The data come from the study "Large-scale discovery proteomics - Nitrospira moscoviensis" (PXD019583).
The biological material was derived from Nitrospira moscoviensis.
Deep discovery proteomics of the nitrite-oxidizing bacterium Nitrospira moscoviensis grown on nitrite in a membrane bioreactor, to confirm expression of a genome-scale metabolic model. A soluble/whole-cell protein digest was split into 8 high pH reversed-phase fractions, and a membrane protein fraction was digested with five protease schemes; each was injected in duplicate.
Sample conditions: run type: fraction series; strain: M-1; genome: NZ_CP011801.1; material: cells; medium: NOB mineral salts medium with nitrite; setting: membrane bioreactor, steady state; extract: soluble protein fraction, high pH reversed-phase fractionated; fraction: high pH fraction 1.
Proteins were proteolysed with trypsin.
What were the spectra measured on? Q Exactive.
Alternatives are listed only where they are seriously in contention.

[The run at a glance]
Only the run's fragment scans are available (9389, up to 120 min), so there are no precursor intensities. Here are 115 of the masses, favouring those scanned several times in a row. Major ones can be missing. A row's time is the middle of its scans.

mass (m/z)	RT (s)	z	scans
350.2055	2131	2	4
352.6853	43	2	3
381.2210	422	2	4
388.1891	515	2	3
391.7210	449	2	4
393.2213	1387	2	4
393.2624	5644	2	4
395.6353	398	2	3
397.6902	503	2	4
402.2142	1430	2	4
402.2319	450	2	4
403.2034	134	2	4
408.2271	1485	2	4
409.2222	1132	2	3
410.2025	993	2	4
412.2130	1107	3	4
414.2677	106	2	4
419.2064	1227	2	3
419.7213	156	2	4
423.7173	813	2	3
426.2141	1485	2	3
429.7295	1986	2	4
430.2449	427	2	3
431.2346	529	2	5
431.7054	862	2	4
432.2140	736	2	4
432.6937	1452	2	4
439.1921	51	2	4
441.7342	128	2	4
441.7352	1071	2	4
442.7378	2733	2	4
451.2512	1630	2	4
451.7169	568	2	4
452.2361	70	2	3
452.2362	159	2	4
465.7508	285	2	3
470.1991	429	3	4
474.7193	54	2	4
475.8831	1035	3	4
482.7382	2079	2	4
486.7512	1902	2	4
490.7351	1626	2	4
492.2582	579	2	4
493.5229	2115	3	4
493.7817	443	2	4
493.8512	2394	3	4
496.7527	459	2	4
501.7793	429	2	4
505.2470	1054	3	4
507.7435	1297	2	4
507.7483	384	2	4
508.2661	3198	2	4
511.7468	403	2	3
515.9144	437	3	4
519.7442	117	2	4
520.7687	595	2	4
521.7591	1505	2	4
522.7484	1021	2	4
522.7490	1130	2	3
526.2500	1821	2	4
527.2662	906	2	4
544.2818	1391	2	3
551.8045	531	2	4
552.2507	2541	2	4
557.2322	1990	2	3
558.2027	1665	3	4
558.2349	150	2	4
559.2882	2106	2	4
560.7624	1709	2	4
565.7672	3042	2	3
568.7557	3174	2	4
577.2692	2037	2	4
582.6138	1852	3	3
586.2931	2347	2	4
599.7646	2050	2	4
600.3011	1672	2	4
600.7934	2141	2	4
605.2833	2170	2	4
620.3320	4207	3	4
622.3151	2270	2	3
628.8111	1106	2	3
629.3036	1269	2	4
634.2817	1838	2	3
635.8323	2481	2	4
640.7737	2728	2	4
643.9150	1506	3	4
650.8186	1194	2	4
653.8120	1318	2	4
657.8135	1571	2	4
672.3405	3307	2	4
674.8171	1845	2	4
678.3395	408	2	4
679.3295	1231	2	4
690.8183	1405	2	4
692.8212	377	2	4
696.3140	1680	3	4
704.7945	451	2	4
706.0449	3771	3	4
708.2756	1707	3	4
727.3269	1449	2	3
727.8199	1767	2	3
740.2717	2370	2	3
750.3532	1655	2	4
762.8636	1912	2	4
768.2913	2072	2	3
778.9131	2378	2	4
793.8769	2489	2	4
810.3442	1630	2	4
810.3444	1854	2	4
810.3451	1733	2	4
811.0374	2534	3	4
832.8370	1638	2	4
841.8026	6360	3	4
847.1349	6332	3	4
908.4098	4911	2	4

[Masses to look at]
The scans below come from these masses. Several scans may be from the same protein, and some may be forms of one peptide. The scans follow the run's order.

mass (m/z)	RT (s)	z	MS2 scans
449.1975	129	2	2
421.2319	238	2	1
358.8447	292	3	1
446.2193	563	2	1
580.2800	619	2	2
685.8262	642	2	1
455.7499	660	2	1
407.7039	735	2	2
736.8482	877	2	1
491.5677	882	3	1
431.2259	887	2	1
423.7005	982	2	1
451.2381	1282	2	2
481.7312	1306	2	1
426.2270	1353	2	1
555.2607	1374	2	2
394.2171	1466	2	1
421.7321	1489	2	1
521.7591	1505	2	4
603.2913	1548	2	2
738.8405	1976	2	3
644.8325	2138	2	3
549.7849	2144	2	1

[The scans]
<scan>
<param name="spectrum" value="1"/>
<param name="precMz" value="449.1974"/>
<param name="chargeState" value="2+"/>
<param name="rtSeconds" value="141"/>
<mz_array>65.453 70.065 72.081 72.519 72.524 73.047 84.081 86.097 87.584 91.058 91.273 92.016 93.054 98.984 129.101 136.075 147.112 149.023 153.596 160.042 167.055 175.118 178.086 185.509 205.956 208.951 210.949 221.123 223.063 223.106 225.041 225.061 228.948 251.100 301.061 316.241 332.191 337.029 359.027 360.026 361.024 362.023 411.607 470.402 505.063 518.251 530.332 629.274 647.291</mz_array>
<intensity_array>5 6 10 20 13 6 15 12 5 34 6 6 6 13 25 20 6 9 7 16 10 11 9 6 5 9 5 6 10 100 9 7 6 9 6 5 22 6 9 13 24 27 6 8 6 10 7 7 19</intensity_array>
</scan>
Fragment ions: 147.112 y1 +K | 332.191 y3 +GQ | 518.251 y5 +AD | 647.291 y6 +E | 251.100 b2 +SY | 129.101 y1-H2O | 629.274 y6-H2O | 223.106 a2 | 84.081 immonium K-NH3 | 136.075 immonium Y
Likeliest peptide: SYEADGQK (good)
Source protein: AmmeMemoRadiSam system protein B (NITMOv2_3296, A0A0K2GFQ7)

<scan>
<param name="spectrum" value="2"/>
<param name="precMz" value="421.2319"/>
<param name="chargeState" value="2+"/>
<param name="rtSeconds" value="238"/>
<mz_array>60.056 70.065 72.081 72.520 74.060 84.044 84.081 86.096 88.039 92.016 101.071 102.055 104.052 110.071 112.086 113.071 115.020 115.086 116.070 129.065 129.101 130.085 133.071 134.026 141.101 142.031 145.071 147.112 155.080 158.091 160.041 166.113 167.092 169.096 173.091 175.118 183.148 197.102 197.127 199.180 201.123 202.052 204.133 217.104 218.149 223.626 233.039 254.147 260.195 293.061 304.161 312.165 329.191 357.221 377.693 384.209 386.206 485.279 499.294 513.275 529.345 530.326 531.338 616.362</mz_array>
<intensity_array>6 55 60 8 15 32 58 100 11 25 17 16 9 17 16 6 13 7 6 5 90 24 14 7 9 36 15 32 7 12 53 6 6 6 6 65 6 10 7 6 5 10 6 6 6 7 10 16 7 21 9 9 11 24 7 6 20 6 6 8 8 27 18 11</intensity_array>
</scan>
Fragment ions: 175.118 y1 +R | 329.191 y3 +PG | 499.294 y5 +AV | 513.275 b5 | 158.091 y1-NH3 | 312.165 y3-NH3 | 384.209 y7-NH3^2+ | 197.102 b2-NH3 | 70.065 immonium P | 72.081 immonium V | 84.044 immonium E-H2O | 102.055 immonium E | 112.086 immonium R-NH3
Likeliest peptide: GREAVPGR (good)
Source protein: Enolase (eno, A0A0K2GFS9)

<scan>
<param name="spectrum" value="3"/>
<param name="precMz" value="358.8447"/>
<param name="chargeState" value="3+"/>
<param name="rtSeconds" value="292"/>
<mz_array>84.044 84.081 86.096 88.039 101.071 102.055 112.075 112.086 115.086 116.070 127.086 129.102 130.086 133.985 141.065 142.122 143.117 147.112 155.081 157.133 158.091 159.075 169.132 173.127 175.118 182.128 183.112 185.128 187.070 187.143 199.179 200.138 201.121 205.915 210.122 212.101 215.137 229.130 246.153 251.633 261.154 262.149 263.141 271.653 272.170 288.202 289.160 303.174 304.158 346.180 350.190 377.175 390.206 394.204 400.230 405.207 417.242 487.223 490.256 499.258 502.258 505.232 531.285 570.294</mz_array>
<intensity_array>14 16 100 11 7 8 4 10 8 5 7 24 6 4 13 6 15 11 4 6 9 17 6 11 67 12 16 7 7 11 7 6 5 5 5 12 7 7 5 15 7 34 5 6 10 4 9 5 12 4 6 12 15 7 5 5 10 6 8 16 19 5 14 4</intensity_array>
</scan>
Fragment ions: 175.118 y1 +R | 289.160 y2 +N | 390.206 y3 +T | 505.232 y4 +D | 499.258 b5 | 570.294 b6 +A | 158.091 y1-NH3 | 487.223 y4-H2O | 143.117 a2 | 86.096 immonium L/I | 88.039 immonium D | 112.086 immonium R-NH3
Likeliest peptide: GLRGDADTNR (firm)
Source protein: Peptidase C14 caspase domain-containing protein (NITMOv2_3684, A0A0K2GGK9)

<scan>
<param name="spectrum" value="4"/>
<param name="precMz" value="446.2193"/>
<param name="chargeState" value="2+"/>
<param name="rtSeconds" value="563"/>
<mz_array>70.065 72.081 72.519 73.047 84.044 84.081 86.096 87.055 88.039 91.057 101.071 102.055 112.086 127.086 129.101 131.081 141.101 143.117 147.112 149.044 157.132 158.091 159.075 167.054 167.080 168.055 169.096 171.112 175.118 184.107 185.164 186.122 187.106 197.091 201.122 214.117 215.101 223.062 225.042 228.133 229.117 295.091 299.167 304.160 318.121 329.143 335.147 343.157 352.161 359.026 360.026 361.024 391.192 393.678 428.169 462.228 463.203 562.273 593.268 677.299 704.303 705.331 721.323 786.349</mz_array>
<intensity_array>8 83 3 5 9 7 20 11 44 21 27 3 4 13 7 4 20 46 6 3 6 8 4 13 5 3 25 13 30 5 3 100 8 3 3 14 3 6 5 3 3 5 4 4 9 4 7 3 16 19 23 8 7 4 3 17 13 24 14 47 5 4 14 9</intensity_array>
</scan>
Fragment ions: 175.118 y1 +R | 304.160 y2 +E | 391.192 y3 +S | 462.228 y4 +A | 593.268 y5 +M | 721.323 y6 +Q | 171.112 b2 +AV | 299.167 b3 +Q | 158.091 y1-NH3 | 704.303 y6-NH3 | 352.161 y6-H2O^2+ | 143.117 a2 | 72.081 immonium V | 84.044 immonium E-H2O | 101.071 immonium Q | 102.055 immonium E | 112.086 immonium R-NH3
Likeliest peptide: AVQMASER (firm)
Source protein: Bifunctional protein PutA (putA, A0A0K2GCA8)

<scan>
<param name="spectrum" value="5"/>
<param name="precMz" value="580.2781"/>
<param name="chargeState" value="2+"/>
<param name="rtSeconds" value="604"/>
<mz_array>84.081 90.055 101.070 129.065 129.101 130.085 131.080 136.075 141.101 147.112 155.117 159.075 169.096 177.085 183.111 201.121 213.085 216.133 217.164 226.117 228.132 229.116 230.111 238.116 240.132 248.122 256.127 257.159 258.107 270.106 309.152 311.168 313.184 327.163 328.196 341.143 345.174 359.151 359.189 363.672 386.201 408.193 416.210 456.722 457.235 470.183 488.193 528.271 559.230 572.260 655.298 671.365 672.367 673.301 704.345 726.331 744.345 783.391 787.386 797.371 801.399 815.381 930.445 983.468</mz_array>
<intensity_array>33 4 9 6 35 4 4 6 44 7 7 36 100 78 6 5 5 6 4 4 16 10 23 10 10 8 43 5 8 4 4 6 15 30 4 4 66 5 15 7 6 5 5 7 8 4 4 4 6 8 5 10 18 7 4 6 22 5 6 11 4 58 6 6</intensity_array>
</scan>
Fragment ions: 90.055 y1 +A | 177.085 y2 +S | 248.122 y3 +A | 345.174 y4 +P | 416.210 y5 +A | 257.159 b2 +KQ | 386.201 b3 +E | 457.235 b4 +A | 572.260 b5 +D | 744.345 b7 +TA | 815.381 b8 +A | 408.193 b8^2+ | 456.722 b9^2+ +P | 983.468 b10 +A | 159.075 y2-H2O | 230.111 y3-H2O | 327.163 y4-H2O | 240.132 b2-NH3 | 655.298 b6-H2O | 726.331 b7-H2O | 363.672 b7-H2O^2+ | 797.371 b8-H2O | 787.386 a8 | 141.101 internal AP-CO | 169.096 internal AP | 238.116 internal PAS-H2O | 256.127 internal PAS | 258.107 internal QE | 311.168 internal AAPA | 359.151 internal ADTA | 84.081 immonium K-NH3 | 101.070 immonium Q
Likeliest peptide: KQEADTAAPASA (firm)
Source protein: Large ribosomal subunit protein bL9 (rplI, A0A0K2G6G8)

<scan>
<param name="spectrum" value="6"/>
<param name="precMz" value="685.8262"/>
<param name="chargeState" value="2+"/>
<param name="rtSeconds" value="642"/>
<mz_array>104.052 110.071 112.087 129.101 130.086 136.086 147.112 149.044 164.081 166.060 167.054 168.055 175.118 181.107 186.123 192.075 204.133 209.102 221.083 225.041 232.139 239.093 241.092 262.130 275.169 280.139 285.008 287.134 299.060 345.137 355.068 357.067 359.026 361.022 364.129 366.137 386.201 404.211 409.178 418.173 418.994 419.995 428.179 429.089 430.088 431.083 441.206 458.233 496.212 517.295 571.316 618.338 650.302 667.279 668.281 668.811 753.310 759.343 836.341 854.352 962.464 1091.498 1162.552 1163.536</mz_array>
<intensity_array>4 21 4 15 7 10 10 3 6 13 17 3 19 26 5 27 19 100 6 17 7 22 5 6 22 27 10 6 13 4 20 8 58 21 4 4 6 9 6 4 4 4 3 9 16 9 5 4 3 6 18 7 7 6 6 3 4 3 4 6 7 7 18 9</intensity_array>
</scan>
Fragment ions: 147.112 y1 +K | 204.133 y2 +G | 275.169 y3 +A | 404.211 y4 +E | 517.295 y5 +L | 618.338 y6 +T | 962.464 y9 +SQE | 1162.552 y11 +AE | 650.302 y12^2+ +H | 209.102 b2 +AH | 280.139 b3 +A | 409.178 b4 +E | 496.212 b5 +S | 753.310 b7 +QE | 854.352 b8 +T | 129.101 y1-H2O | 130.086 y1-NH3 | 186.123 y2-H2O | 386.201 y4-H2O | 262.130 b3-H2O | 836.341 b8-H2O | 181.107 a2 | 345.137 internal ESQ | 110.071 immonium H
Likeliest peptide: AHAESQETLEAGK (firm)
Source protein: Putative Amylo-alpha-1,6-glucosidase (NITMOv2_2514, A0A0K2GEB6)

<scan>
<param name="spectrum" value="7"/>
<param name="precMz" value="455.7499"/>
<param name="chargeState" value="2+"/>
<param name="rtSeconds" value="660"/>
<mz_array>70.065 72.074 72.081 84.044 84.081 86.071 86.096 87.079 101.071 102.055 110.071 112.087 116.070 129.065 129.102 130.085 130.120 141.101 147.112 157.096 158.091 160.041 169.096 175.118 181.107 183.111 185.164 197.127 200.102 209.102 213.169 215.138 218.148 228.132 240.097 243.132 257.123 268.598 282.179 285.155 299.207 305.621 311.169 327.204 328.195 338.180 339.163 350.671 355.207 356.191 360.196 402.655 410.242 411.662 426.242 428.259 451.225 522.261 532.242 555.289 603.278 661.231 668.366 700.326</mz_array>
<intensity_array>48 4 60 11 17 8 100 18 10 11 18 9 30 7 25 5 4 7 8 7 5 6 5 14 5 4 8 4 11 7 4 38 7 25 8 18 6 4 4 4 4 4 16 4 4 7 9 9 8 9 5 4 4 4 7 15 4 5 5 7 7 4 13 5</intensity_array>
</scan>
Fragment ions: 147.112 y1 +K | 218.148 y2 +A | 355.207 y3 +H | 426.242 y4 +A | 555.289 y5 +E | 668.366 y6 +I | 243.132 b2 +LE | 129.102 y1-H2O | 130.085 y1-NH3 | 338.180 y3-NH3 | 215.138 a2 | 451.225 internal IEAH | 84.044 immonium E-H2O | 84.081 immonium K-NH3 | 86.096 immonium L/I | 102.055 immonium E | 110.071 immonium H
Likeliest peptide: LEIEAHAK (firm)
Source protein: Large ribosomal subunit protein bL9 (rplI, A0A0K2G6G8)

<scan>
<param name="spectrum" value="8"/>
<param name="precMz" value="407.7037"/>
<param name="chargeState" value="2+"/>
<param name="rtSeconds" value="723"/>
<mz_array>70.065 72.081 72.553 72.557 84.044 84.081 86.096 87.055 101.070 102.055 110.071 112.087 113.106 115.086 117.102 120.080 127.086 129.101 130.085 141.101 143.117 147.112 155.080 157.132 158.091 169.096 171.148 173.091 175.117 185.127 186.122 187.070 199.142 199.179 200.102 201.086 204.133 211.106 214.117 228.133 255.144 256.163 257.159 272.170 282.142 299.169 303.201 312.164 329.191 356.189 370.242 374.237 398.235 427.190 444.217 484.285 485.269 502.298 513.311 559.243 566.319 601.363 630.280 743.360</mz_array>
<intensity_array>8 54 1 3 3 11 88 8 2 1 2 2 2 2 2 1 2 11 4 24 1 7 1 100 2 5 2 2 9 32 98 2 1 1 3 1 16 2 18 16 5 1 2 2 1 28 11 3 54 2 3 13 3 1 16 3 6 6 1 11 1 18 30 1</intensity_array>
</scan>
Fragment ions: 175.117 y1 +R | 272.170 y2 +P | 329.191 y3 +G | 444.217 y4 +D | 559.243 y5 +D | 630.280 y6 +A | 743.360 y7 +L | 185.127 b2 +AL | 256.163 b3 +A | 158.091 y1-NH3 | 255.144 y2-NH3 | 312.164 y3-NH3 | 427.190 y4-NH3 | 157.132 a2 | 127.086 internal GP-CO | 155.080 internal GP | 187.070 internal AD | 70.065 immonium P | 86.096 immonium L/I | 112.087 immonium R-NH3
Likeliest peptide: ALADDGPR (firm)
Source protein: Phosphoribosylformylglycinamidine synthase subunit PurL (purL, A0A0K2G9U4)

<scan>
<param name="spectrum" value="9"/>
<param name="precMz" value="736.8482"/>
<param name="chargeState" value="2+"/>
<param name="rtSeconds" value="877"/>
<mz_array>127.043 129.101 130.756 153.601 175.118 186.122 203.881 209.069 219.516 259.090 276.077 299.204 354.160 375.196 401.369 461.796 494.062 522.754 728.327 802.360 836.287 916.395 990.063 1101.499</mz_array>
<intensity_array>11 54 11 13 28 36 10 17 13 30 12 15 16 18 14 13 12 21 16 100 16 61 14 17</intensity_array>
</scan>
Fragment ions: 175.118 y1 +R | 375.196 y3 +AE | 802.360 y7 | 522.754 y9^2+ +KN | 259.090 b2 +EE | 354.160 b3-H2O | 728.327 precursor-NH3^2+ | 186.122 internal GK | 299.204 internal LGK
Likeliest peptide: EELGKNPNTDAER (firm)
Source protein: Geranylgeranyl pyrophosphate synthase, chloroplastic (GGPS, A0A0K2G8U0)

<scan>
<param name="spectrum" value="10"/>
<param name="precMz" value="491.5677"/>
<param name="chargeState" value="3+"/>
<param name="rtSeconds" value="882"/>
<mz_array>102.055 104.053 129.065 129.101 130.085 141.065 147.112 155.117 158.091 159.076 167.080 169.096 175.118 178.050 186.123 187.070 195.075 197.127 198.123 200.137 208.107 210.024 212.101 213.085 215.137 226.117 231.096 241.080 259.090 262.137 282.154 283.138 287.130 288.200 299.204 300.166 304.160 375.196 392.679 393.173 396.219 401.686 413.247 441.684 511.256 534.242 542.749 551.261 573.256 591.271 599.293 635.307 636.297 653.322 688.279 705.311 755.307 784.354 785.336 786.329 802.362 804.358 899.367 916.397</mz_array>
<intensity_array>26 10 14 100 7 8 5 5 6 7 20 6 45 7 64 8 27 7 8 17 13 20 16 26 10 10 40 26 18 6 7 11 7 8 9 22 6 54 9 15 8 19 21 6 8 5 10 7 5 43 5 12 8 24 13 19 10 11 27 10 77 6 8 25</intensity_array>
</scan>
Same neutral mass as scan 9, in a different charge state and at about the same time. Shared peaks include that scan's b2, y1, y3 and y7.
Fragment ions: 175.118 y1 +R | 304.160 y2 +E | 375.196 y3 +A | 591.271 y5 +TD | 705.311 y6 +N | 802.362 y7 +P | 401.686 y7^2+ | 916.397 y8 +N | 551.261 y10^2+ +GK | 259.090 b2 +EE | 158.091 y1-NH3 | 287.130 y2-NH3 | 573.256 y5-H2O | 688.279 y6-NH3 | 784.354 y7-H2O | 785.336 y7-NH3 | 392.679 y7-H2O^2+ | 393.173 y7-NH3^2+ | 899.367 y8-NH3 | 542.749 y10-NH3^2+ | 599.293 y11-NH3^2+ | 241.080 b2-H2O | 653.322 b6-H2O | 102.055 a1 | 231.096 a2 | 159.076 internal DA-CO | 186.123 internal GK | 187.070 internal DA | 212.101 internal NP | 299.204 internal LGK | 300.166 internal GKN | 413.247 internal LGKN
Likeliest peptide: EELGKNPNTDAER (firm)
Source protein: Geranylgeranyl pyrophosphate synthase, chloroplastic (GGPS, A0A0K2G8U0)

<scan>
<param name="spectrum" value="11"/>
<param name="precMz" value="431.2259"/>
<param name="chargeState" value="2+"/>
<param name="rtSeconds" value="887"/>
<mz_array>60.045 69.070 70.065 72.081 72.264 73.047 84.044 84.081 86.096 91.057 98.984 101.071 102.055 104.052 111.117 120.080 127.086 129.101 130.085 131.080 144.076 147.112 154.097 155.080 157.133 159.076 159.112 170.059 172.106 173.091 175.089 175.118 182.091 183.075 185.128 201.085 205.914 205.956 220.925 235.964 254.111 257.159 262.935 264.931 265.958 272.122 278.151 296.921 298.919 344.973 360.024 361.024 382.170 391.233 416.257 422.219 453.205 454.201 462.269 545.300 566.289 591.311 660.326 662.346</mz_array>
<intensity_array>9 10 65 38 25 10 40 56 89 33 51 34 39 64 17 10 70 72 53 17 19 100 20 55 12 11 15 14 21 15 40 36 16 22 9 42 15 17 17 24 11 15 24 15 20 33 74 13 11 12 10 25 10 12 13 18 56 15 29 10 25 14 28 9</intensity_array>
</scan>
Fragment ions: 147.112 y1 +K | 278.151 y2 +M | 391.233 y3 +I | 462.269 y4 +A | 591.311 y5 +E | 662.346 y6 +A | 129.101 y1-H2O | 130.085 y1-NH3 | 182.091 b2-H2O | 183.075 b2-NH3 | 254.111 b3-NH3 | 382.170 b4-H2O | 453.205 b5-H2O | 566.289 b6-H2O | 101.071 a1 | 172.106 a2 | 422.219 precursor-H2O^2+ | 272.122 internal AAE | 84.044 immonium E-H2O | 84.081 immonium K-NH3 | 86.096 immonium L/I | 102.055 immonium E | 104.052 immonium M
Likeliest peptide: QAAEAIMK (firm)
Source protein: Acetolactate synthase (ilvI, A0A0K2G8J7)

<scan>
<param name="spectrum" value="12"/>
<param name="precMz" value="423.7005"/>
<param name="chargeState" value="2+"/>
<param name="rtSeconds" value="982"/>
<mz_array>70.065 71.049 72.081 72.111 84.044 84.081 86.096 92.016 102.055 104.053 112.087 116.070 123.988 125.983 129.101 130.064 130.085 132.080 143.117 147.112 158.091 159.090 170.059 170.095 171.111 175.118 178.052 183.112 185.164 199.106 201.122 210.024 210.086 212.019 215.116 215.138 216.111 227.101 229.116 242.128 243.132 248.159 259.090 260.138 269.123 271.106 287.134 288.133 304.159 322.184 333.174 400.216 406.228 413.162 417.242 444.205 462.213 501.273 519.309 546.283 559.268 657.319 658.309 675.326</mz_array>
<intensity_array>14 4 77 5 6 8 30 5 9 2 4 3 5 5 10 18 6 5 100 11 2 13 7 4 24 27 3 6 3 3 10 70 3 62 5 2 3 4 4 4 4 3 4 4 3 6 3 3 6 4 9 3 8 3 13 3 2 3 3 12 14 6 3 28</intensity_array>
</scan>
Fragment ions: 147.112 y1 +K | 333.174 y3 +GE | 462.213 y4 +E | 559.268 y5 +P | 288.133 b2 +WT | 129.101 y1-H2O | 130.085 y1-NH3 | 444.205 y4-H2O | 260.138 a2 | 70.065 immonium P | 84.044 immonium E-H2O | 84.081 immonium K-NH3 | 102.055 immonium E | 159.090 immonium W
Likeliest peptide: WTPEGEK (good)
Source protein: DUF5666 domain-containing protein (NITMOv2_4586, A0A0K2GJD1)

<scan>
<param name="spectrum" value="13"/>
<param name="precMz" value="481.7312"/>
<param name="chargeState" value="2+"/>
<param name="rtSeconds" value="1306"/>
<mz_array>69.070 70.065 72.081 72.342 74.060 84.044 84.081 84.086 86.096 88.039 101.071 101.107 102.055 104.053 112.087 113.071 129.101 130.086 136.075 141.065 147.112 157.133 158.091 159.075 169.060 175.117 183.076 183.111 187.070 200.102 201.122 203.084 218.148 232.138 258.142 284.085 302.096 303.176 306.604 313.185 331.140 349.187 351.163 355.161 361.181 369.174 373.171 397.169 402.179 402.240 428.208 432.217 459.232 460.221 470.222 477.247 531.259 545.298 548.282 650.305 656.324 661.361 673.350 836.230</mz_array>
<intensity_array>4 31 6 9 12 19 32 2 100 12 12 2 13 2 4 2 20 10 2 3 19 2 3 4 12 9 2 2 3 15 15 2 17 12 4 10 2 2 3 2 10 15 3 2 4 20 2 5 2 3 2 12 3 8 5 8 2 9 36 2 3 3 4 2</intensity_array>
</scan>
Fragment ions: 147.112 y1 +K | 218.148 y2 +A | 349.187 y3 +M | 477.247 y4 +Q | 548.282 y5 +A | 661.361 y6 +I | 187.070 b2 +EG | 302.096 b3 +D | 129.101 y1-H2O | 130.086 y1-NH3 | 201.122 y2-NH3 | 459.232 y4-H2O | 460.221 y4-NH3 | 531.259 y5-NH3 | 169.060 b2-H2O | 284.085 b3-H2O | 397.169 b4-H2O | 102.055 a1 | 159.075 a2 | 200.102 internal AQ | 203.084 internal MA | 313.185 internal IAQ | 331.140 internal AQM | 402.179 internal AQMA | 428.208 internal DIAQ | 84.044 immonium E-H2O | 84.081 immonium K-NH3 | 86.096 immonium L/I | 88.039 immonium D | 101.071 immonium Q | 101.107 immonium K | 104.053 immonium M
Likeliest peptide: EGDIAQMAK (firm)
Source protein: PepSY domain-containing protein (NITMOv2_3764, A0A0K2GGR9)
Probably co-isolated: KDEPPTTQIAEGR, charge 3, m/z 481.25; its peaks: 175.117 y1 | 232.138 y2 | 361.181 y3 | 373.171 b3 | 432.217 y4 | 470.222 b4 | 545.298 y5

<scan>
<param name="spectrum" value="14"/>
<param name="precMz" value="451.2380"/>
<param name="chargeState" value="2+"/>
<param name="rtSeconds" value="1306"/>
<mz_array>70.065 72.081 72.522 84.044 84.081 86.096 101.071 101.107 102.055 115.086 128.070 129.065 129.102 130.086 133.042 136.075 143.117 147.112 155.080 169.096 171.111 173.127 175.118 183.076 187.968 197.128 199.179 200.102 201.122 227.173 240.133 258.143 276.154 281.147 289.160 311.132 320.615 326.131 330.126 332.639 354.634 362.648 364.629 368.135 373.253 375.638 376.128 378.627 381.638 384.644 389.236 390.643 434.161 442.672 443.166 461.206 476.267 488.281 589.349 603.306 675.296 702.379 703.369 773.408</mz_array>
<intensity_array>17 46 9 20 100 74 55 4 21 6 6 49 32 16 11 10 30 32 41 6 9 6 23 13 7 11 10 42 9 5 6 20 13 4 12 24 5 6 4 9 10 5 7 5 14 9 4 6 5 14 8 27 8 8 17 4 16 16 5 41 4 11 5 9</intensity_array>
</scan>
Fragment ions: 175.118 y1 +R | 373.253 y3 +VV | 488.281 y4 +D | 603.306 y5 +D | 702.379 y6 +V | 773.408 y7 +A | 129.065 b2 +GA | 200.102 b3 +A | 101.071 a2 | 330.126 internal VDD | 72.081 immonium V
Likeliest peptide: GAAVDDVVR (firm)
Source protein: Bifunctional protein PutA (putA, A0A0K2GCA8)

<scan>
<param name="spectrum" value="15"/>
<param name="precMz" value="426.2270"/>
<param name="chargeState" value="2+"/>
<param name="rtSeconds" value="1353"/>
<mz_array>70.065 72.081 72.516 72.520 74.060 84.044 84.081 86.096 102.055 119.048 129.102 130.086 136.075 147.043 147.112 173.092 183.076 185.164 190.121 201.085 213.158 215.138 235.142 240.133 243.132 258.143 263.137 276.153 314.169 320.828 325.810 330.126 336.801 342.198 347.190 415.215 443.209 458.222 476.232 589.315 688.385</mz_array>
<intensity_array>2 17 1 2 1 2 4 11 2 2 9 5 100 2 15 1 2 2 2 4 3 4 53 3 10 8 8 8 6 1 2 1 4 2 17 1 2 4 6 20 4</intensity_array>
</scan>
Fragment ions: 147.112 y1 +K | 276.153 y2 +E | 347.190 y3 +A | 476.232 y4 +E | 589.315 y5 +L | 688.385 y6 +V | 263.137 b2 +YV | 129.102 y1-H2O | 130.086 y1-NH3 | 258.143 y2-H2O | 458.222 y4-H2O | 235.142 a2 | 173.092 internal EA-CO | 183.076 internal EA-H2O | 185.164 internal VL-CO | 201.085 internal EA | 213.158 internal VL | 215.138 internal LE-CO | 243.132 internal LE | 314.169 internal LEA | 330.126 internal EAE | 342.198 internal VLE | 443.209 internal LEAE | 72.081 immonium V | 84.044 immonium E-H2O | 84.081 immonium K-NH3 | 86.096 immonium L/I | 102.055 immonium E | 136.075 immonium Y
Likeliest peptide: YVLEAEK (firm)
Source protein: Enolase (eno, A0A0K2GFS9)

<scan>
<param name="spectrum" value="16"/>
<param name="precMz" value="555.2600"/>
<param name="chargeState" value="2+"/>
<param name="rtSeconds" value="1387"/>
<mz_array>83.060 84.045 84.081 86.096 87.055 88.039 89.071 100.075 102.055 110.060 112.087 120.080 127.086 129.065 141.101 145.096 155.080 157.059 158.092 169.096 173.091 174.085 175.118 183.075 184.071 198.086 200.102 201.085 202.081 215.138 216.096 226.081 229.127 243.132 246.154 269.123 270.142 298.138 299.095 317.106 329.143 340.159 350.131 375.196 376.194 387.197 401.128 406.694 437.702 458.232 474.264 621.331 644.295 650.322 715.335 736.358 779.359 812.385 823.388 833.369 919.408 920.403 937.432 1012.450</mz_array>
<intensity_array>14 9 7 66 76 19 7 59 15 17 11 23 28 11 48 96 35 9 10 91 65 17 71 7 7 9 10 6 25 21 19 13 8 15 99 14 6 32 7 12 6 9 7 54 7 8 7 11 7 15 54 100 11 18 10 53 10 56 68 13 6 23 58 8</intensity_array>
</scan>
Fragment ions: 175.118 y1 +R | 246.154 y2 +A | 375.196 y3 +E | 474.264 y4 +V | 621.331 y5 +F | 736.358 y6 +D | 823.388 y7 +S | 937.432 y8 +N | 173.091 b2 +AT | 158.092 y1-NH3 | 229.127 y2-NH3 | 920.403 y8-NH3 | 155.080 b2-H2O | 269.123 b3-H2O | 145.096 a2 | 174.085 internal NS-CO | 183.075 internal EA-H2O | 184.071 internal NS-H2O | 198.086 internal TN-H2O | 201.085 internal EA | 202.081 internal NS | 216.096 internal TN | 299.095 internal NSD-H2O | 317.106 internal NSD | 350.131 internal SDF | 84.045 immonium E-H2O | 87.055 immonium N | 88.039 immonium D | 102.055 immonium E | 112.087 immonium R-NH3 | 120.080 immonium F
Likeliest peptide: ATNSDFVEAR (firm)
Source protein: Putative Universal stress protein (NITMOv2_2991, A0A0K2GEL7)

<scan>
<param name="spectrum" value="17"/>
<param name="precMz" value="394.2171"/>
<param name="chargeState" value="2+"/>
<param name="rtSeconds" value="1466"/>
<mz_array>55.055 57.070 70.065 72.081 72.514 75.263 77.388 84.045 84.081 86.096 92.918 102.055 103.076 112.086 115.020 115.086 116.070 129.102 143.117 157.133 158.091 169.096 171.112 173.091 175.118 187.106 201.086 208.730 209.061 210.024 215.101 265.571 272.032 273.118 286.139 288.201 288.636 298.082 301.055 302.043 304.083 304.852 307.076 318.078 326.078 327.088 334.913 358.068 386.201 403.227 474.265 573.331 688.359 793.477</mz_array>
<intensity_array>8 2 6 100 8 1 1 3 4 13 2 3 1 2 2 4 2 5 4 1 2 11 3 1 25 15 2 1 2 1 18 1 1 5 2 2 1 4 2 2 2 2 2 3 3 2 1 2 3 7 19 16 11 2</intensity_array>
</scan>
Fragment ions: 175.118 y1 +R | 403.227 y3 +LD | 474.265 y4 +A | 573.331 y5 +V | 688.359 y6 +D | 215.101 b2 +VD | 158.091 y1-NH3 | 273.118 y2-NH3 | 386.201 y3-NH3 | 187.106 a2 | 143.117 internal VA-CO | 171.112 internal VA | 286.139 internal DVA | 72.081 immonium V | 86.096 immonium L/I | 112.086 immonium R-NH3
Likeliest peptide: VDVALDR (firm)
Source protein: Putative Amylo-alpha-1,6-glucosidase (NITMOv2_2514, A0A0K2GEB6)

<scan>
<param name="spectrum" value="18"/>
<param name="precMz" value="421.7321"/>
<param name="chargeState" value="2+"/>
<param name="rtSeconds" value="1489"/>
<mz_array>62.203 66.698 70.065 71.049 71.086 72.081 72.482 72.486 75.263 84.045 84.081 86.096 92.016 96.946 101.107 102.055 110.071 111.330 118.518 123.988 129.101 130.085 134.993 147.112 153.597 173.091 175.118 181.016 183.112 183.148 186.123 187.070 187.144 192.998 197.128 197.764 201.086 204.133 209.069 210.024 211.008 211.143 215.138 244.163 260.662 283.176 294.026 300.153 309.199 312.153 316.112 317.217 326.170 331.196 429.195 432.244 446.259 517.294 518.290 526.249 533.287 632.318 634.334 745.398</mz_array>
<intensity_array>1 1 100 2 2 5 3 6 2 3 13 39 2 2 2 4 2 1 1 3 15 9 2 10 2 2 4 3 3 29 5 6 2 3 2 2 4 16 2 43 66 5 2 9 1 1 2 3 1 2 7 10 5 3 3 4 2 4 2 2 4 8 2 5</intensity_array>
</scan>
Fragment ions: 147.112 y1 +K | 204.133 y2 +G | 317.217 y3 +L | 446.259 y4 +E | 517.294 y5 +A | 632.318 y6 +D | 745.398 y7 +L | 211.143 b2 +PL | 326.170 b3 +D | 526.249 b5 +AE | 129.101 y1-H2O | 130.085 y1-NH3 | 186.123 y2-H2O | 183.148 a2 | 173.091 internal AE-CO | 187.070 internal DA | 201.086 internal AE | 300.153 internal LDA | 316.112 internal DAE | 429.195 internal LDAE | 70.065 immonium P | 84.045 immonium E-H2O | 84.081 immonium K-NH3 | 86.096 immonium L/I | 101.107 immonium K | 102.055 immonium E
Likeliest peptide: PLDAELGK (firm)
Source protein: Uncharacterized protein (NITMOv2_1415, A0A0K2GB78)

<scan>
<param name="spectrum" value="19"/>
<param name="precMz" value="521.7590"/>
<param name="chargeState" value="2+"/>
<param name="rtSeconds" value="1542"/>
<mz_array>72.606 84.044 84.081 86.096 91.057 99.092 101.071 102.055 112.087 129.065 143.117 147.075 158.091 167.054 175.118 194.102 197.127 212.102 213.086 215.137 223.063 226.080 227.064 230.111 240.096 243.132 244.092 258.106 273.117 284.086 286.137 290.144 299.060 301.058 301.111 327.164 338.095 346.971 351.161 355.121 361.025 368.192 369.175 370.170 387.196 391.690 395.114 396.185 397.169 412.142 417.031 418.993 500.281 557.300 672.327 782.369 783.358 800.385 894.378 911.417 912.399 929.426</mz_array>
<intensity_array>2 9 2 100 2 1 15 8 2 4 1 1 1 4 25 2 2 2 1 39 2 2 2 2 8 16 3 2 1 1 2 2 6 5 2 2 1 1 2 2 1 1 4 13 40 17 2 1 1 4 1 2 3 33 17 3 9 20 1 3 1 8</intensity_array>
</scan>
Fragment ions: 175.118 y1 +R | 290.144 y2 +D | 387.196 y3 +P | 500.281 y4 +L | 258.106 b2 +EQ | 158.091 y1-NH3 | 273.117 y2-NH3 | 370.170 y3-NH3 | 240.096 b2-H2O | 102.055 a1 | 230.111 a2 | 213.086 internal PD | 286.137 internal GID | 84.044 immonium E-H2O | 86.096 immonium L/I | 101.071 immonium Q | 112.087 immonium R-NH3
Likeliest peptide: EQGIDLPDR (good)
Source protein: Uncharacterized protein (NITMOv2_0613, A0A0K2G868)

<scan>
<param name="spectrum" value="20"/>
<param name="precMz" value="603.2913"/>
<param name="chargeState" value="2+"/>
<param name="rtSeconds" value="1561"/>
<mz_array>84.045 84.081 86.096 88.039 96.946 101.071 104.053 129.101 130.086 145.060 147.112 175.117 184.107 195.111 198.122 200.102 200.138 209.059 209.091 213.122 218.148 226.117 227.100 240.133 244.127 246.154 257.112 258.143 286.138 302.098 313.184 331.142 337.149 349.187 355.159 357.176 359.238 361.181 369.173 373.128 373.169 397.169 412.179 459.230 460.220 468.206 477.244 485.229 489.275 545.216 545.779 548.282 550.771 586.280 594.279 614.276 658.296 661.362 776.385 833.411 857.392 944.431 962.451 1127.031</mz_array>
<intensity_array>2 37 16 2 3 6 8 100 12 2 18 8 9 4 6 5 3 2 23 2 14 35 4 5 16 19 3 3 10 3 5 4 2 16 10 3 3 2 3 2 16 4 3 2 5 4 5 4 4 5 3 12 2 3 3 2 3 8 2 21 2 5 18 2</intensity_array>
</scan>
Relative to scan 13, the neutral mass is about 243.12 Da heavier. Shared peaks include scan 13's y1, y2, y3, y4, y5 and y6. Moved by the same mass: that scan's b3 to 545.216 (b5 here).
Fragment ions: 147.112 y1 +K | 218.148 y2 +A | 349.187 y3 +M | 477.244 y4 +Q | 548.282 y5 +A | 661.362 y6 +I | 776.385 y7 +D | 833.411 y8 +G | 962.451 y9 +E | 545.779 y10^2+ +K | 244.127 b2 +DK | 373.169 b3 +E | 545.216 b5 +GD | 658.296 b6 +I | 857.392 b8 +AQ | 129.101 y1-H2O | 130.086 y1-NH3 | 200.138 y2-H2O | 460.220 y4-NH3 | 226.117 b2-H2O | 227.100 b2-NH3 | 355.159 b3-H2O | 412.179 b4-H2O | 88.039 a1 | 594.279 precursor-H2O^2+ | 200.102 internal AQ | 240.133 internal KE-H2O | 258.143 internal KE | 286.138 internal GDI | 302.098 internal EGD | 313.184 internal IAQ | 331.142 internal AQM | 357.176 internal GDIA | 84.045 immonium E-H2O | 84.081 immonium K-NH3 | 86.096 immonium L/I | 101.071 immonium Q | 104.053 immonium M
Likeliest peptide: DKEGDIAQMAK (firm)
Source protein: PepSY domain-containing protein (NITMOv2_3764, A0A0K2GGR9)

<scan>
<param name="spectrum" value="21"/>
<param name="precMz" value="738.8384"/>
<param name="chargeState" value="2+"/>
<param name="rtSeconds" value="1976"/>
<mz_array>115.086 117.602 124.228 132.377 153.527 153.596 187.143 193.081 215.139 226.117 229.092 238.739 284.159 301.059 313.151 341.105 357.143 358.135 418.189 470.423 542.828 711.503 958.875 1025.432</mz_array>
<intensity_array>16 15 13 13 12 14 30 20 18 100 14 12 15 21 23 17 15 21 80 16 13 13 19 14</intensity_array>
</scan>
Fragment ions: 193.081 y2 +SS | 418.189 y4 +PQ | 215.139 b2 +IT | 284.159 b3-H2O | 187.143 a2 | 313.151 internal PQS | 358.135 internal NNE
Likeliest peptide: ITSADTINNEPQSS (tentative)
Source protein: Uncharacterized protein (NITMOv2_3138, A0A0K2GG02), if the peptide is right

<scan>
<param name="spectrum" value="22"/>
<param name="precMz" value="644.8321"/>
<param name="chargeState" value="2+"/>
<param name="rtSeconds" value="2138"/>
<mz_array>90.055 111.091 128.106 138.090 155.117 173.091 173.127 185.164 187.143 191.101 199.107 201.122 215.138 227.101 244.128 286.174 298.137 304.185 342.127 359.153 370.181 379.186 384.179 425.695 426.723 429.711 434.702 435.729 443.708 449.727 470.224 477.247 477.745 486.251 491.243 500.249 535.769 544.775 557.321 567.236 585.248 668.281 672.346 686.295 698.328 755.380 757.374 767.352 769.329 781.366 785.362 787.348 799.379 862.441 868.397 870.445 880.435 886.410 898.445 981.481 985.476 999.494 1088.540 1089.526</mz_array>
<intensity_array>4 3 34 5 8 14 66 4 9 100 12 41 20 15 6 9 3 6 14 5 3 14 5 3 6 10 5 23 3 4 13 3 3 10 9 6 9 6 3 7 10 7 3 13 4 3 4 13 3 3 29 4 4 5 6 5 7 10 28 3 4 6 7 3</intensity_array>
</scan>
Fragment ions: 90.055 y1 +A | 191.101 y2 +T | 304.185 y3 +L | 862.441 y8 | 1088.540 y10 +PE | 544.775 y10^2+ | 201.122 b2 +VT | 785.362 b7 | 886.410 b8 +T | 443.708 b8^2+ | 985.476 b9 +V | 173.091 y2-H2O | 286.174 y3-H2O | 535.769 y10-H2O^2+ | 767.352 b7-H2O | 384.179 b7-H2O^2+ | 868.397 b8-H2O | 434.702 b8-H2O^2+ | 173.127 a2 | 187.143 internal LT-CO | 199.107 internal TP | 215.138 internal LT | 227.101 internal PE | 244.128 internal DK | 342.127 internal PED | 359.153 internal DKD | 470.224 internal PEDK | 585.248 internal PEDKD | 686.295 internal PEDKDT
Likeliest peptide: VTPEDKDTVLTA (firm)
Source protein: Acetolactate synthase (ilvI, A0A0K2G8J7)

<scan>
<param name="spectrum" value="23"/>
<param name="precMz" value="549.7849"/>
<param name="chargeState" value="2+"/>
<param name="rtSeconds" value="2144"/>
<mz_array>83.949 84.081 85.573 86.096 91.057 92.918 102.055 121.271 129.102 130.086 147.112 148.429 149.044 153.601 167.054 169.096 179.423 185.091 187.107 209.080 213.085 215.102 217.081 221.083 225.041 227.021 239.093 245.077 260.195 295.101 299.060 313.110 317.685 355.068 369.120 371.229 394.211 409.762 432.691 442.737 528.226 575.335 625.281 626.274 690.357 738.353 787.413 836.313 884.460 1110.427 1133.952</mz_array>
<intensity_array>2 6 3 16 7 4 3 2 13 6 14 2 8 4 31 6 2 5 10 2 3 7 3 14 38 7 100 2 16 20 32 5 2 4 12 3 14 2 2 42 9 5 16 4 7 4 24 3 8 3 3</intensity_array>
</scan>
Fragment ions: 147.112 y1 +K | 260.195 y2 +I | 575.335 y5 +SVE | 690.357 y6 +D | 787.413 y7 +P | 394.211 y7^2+ | 884.460 y8 +P | 442.737 y8^2+ | 215.102 b2 +VD | 129.102 y1-H2O | 130.086 y1-NH3 | 371.229 y3-H2O | 187.107 a2 | 528.226 internal PDSVE | 625.281 internal PPDSVE | 84.081 immonium K-NH3 | 86.096 immonium L/I | 102.055 immonium E
Likeliest peptide: VDPPDSVEIK (firm)
Source protein: Rieske domain-containing protein (NITMOv2_1647, A0A088N9K0)

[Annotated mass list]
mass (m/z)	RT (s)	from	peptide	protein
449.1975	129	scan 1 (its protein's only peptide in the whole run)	SYEADGQK	AmmeMemoRadiSam system protein B (A0A0K2GFQ7) (rests on one peptide)
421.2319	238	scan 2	GREAVPGR	eno
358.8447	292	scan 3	GLRGDADTNR	Peptidase C14 caspase domain-containing protein (A0A0K2GGK9)
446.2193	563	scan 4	AVQMASER	putA
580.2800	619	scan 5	KQEADTAAPASA	rplI
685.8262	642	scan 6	AHAESQETLEAGK	Putative Amylo-alpha-1,6-glucosidase (A0A0K2GEB6)
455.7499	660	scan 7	LEIEAHAK	rplI
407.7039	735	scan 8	ALADDGPR	purL
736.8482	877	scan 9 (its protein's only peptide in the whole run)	EELGKNPNTDAER	GGPS (rests on one peptide)
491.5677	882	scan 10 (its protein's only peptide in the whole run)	EELGKNPNTDAER	GGPS (rests on one peptide)
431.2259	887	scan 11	QAAEAIMK	ilvI
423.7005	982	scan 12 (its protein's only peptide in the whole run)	WTPEGEK	DUF5666 domain-containing protein (A0A0K2GJD1) (rests on one peptide)
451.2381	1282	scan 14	GAAVDDVVR	putA
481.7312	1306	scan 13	EGDIAQMAK	PepSY domain-containing protein (A0A0K2GGR9)
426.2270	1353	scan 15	YVLEAEK	eno
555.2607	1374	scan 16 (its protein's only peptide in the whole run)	ATNSDFVEAR	Putative Universal stress protein (A0A0K2GEL7) (rests on one peptide)
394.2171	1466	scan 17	VDVALDR	Putative Amylo-alpha-1,6-glucosidase (A0A0K2GEB6)
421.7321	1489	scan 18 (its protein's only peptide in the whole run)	PLDAELGK	Uncharacterized protein (A0A0K2GB78) (rests on one peptide)
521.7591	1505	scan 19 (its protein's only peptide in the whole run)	EQGIDLPDR	Uncharacterized protein (A0A0K2G868) (rests on one peptide)
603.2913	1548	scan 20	DKEGDIAQMAK	PepSY domain-containing protein (A0A0K2GGR9)
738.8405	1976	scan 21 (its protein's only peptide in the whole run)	ITSADTINNEPQSS (uncertain)	Uncharacterized protein (A0A0K2GG02), if the peptide is right (rests on one peptide)
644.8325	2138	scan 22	VTPEDKDTVLTA	ilvI
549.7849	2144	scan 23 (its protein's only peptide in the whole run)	VDPPDSVEIK	Rieske domain-containing protein (A0A088N9K0) (rests on one peptide)

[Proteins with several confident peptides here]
- Scans 2 and 15: 2 peptides of Enolase (eno, A0A0K2GFS9). These scans cover residues 254-260 and 420-427 of its 428 residues.
- Scans 4 and 14: 2 peptides of Bifunctional protein PutA (putA, A0A0K2GCA8). These scans cover residues 546-562 of its 999 residues.
- Scans 5 and 7: 2 peptides of Large ribosomal subunit protein bL9 (rplI, A0A0K2G6G8). These scans cover residues 63-70 and 147-158 of its 158 residues.
- Scans 6 and 17: 2 peptides of Putative Amylo-alpha-1,6-glucosidase (NITMOv2_2514, A0A0K2GEB6). These scans cover residues 240-252 and 694-700 of its 722 residues.
- Scans 11 and 22: 2 peptides of Acetolactate synthase (ilvI, A0A0K2G8J7). These scans cover residues 195-202 and 580-591 of its 591 residues.
- Scans 13 and 20: 2 peptides of PepSY domain-containing protein (NITMOv2_3764, A0A0K2GGR9). These scans cover residues 29-39 of its 117 residues.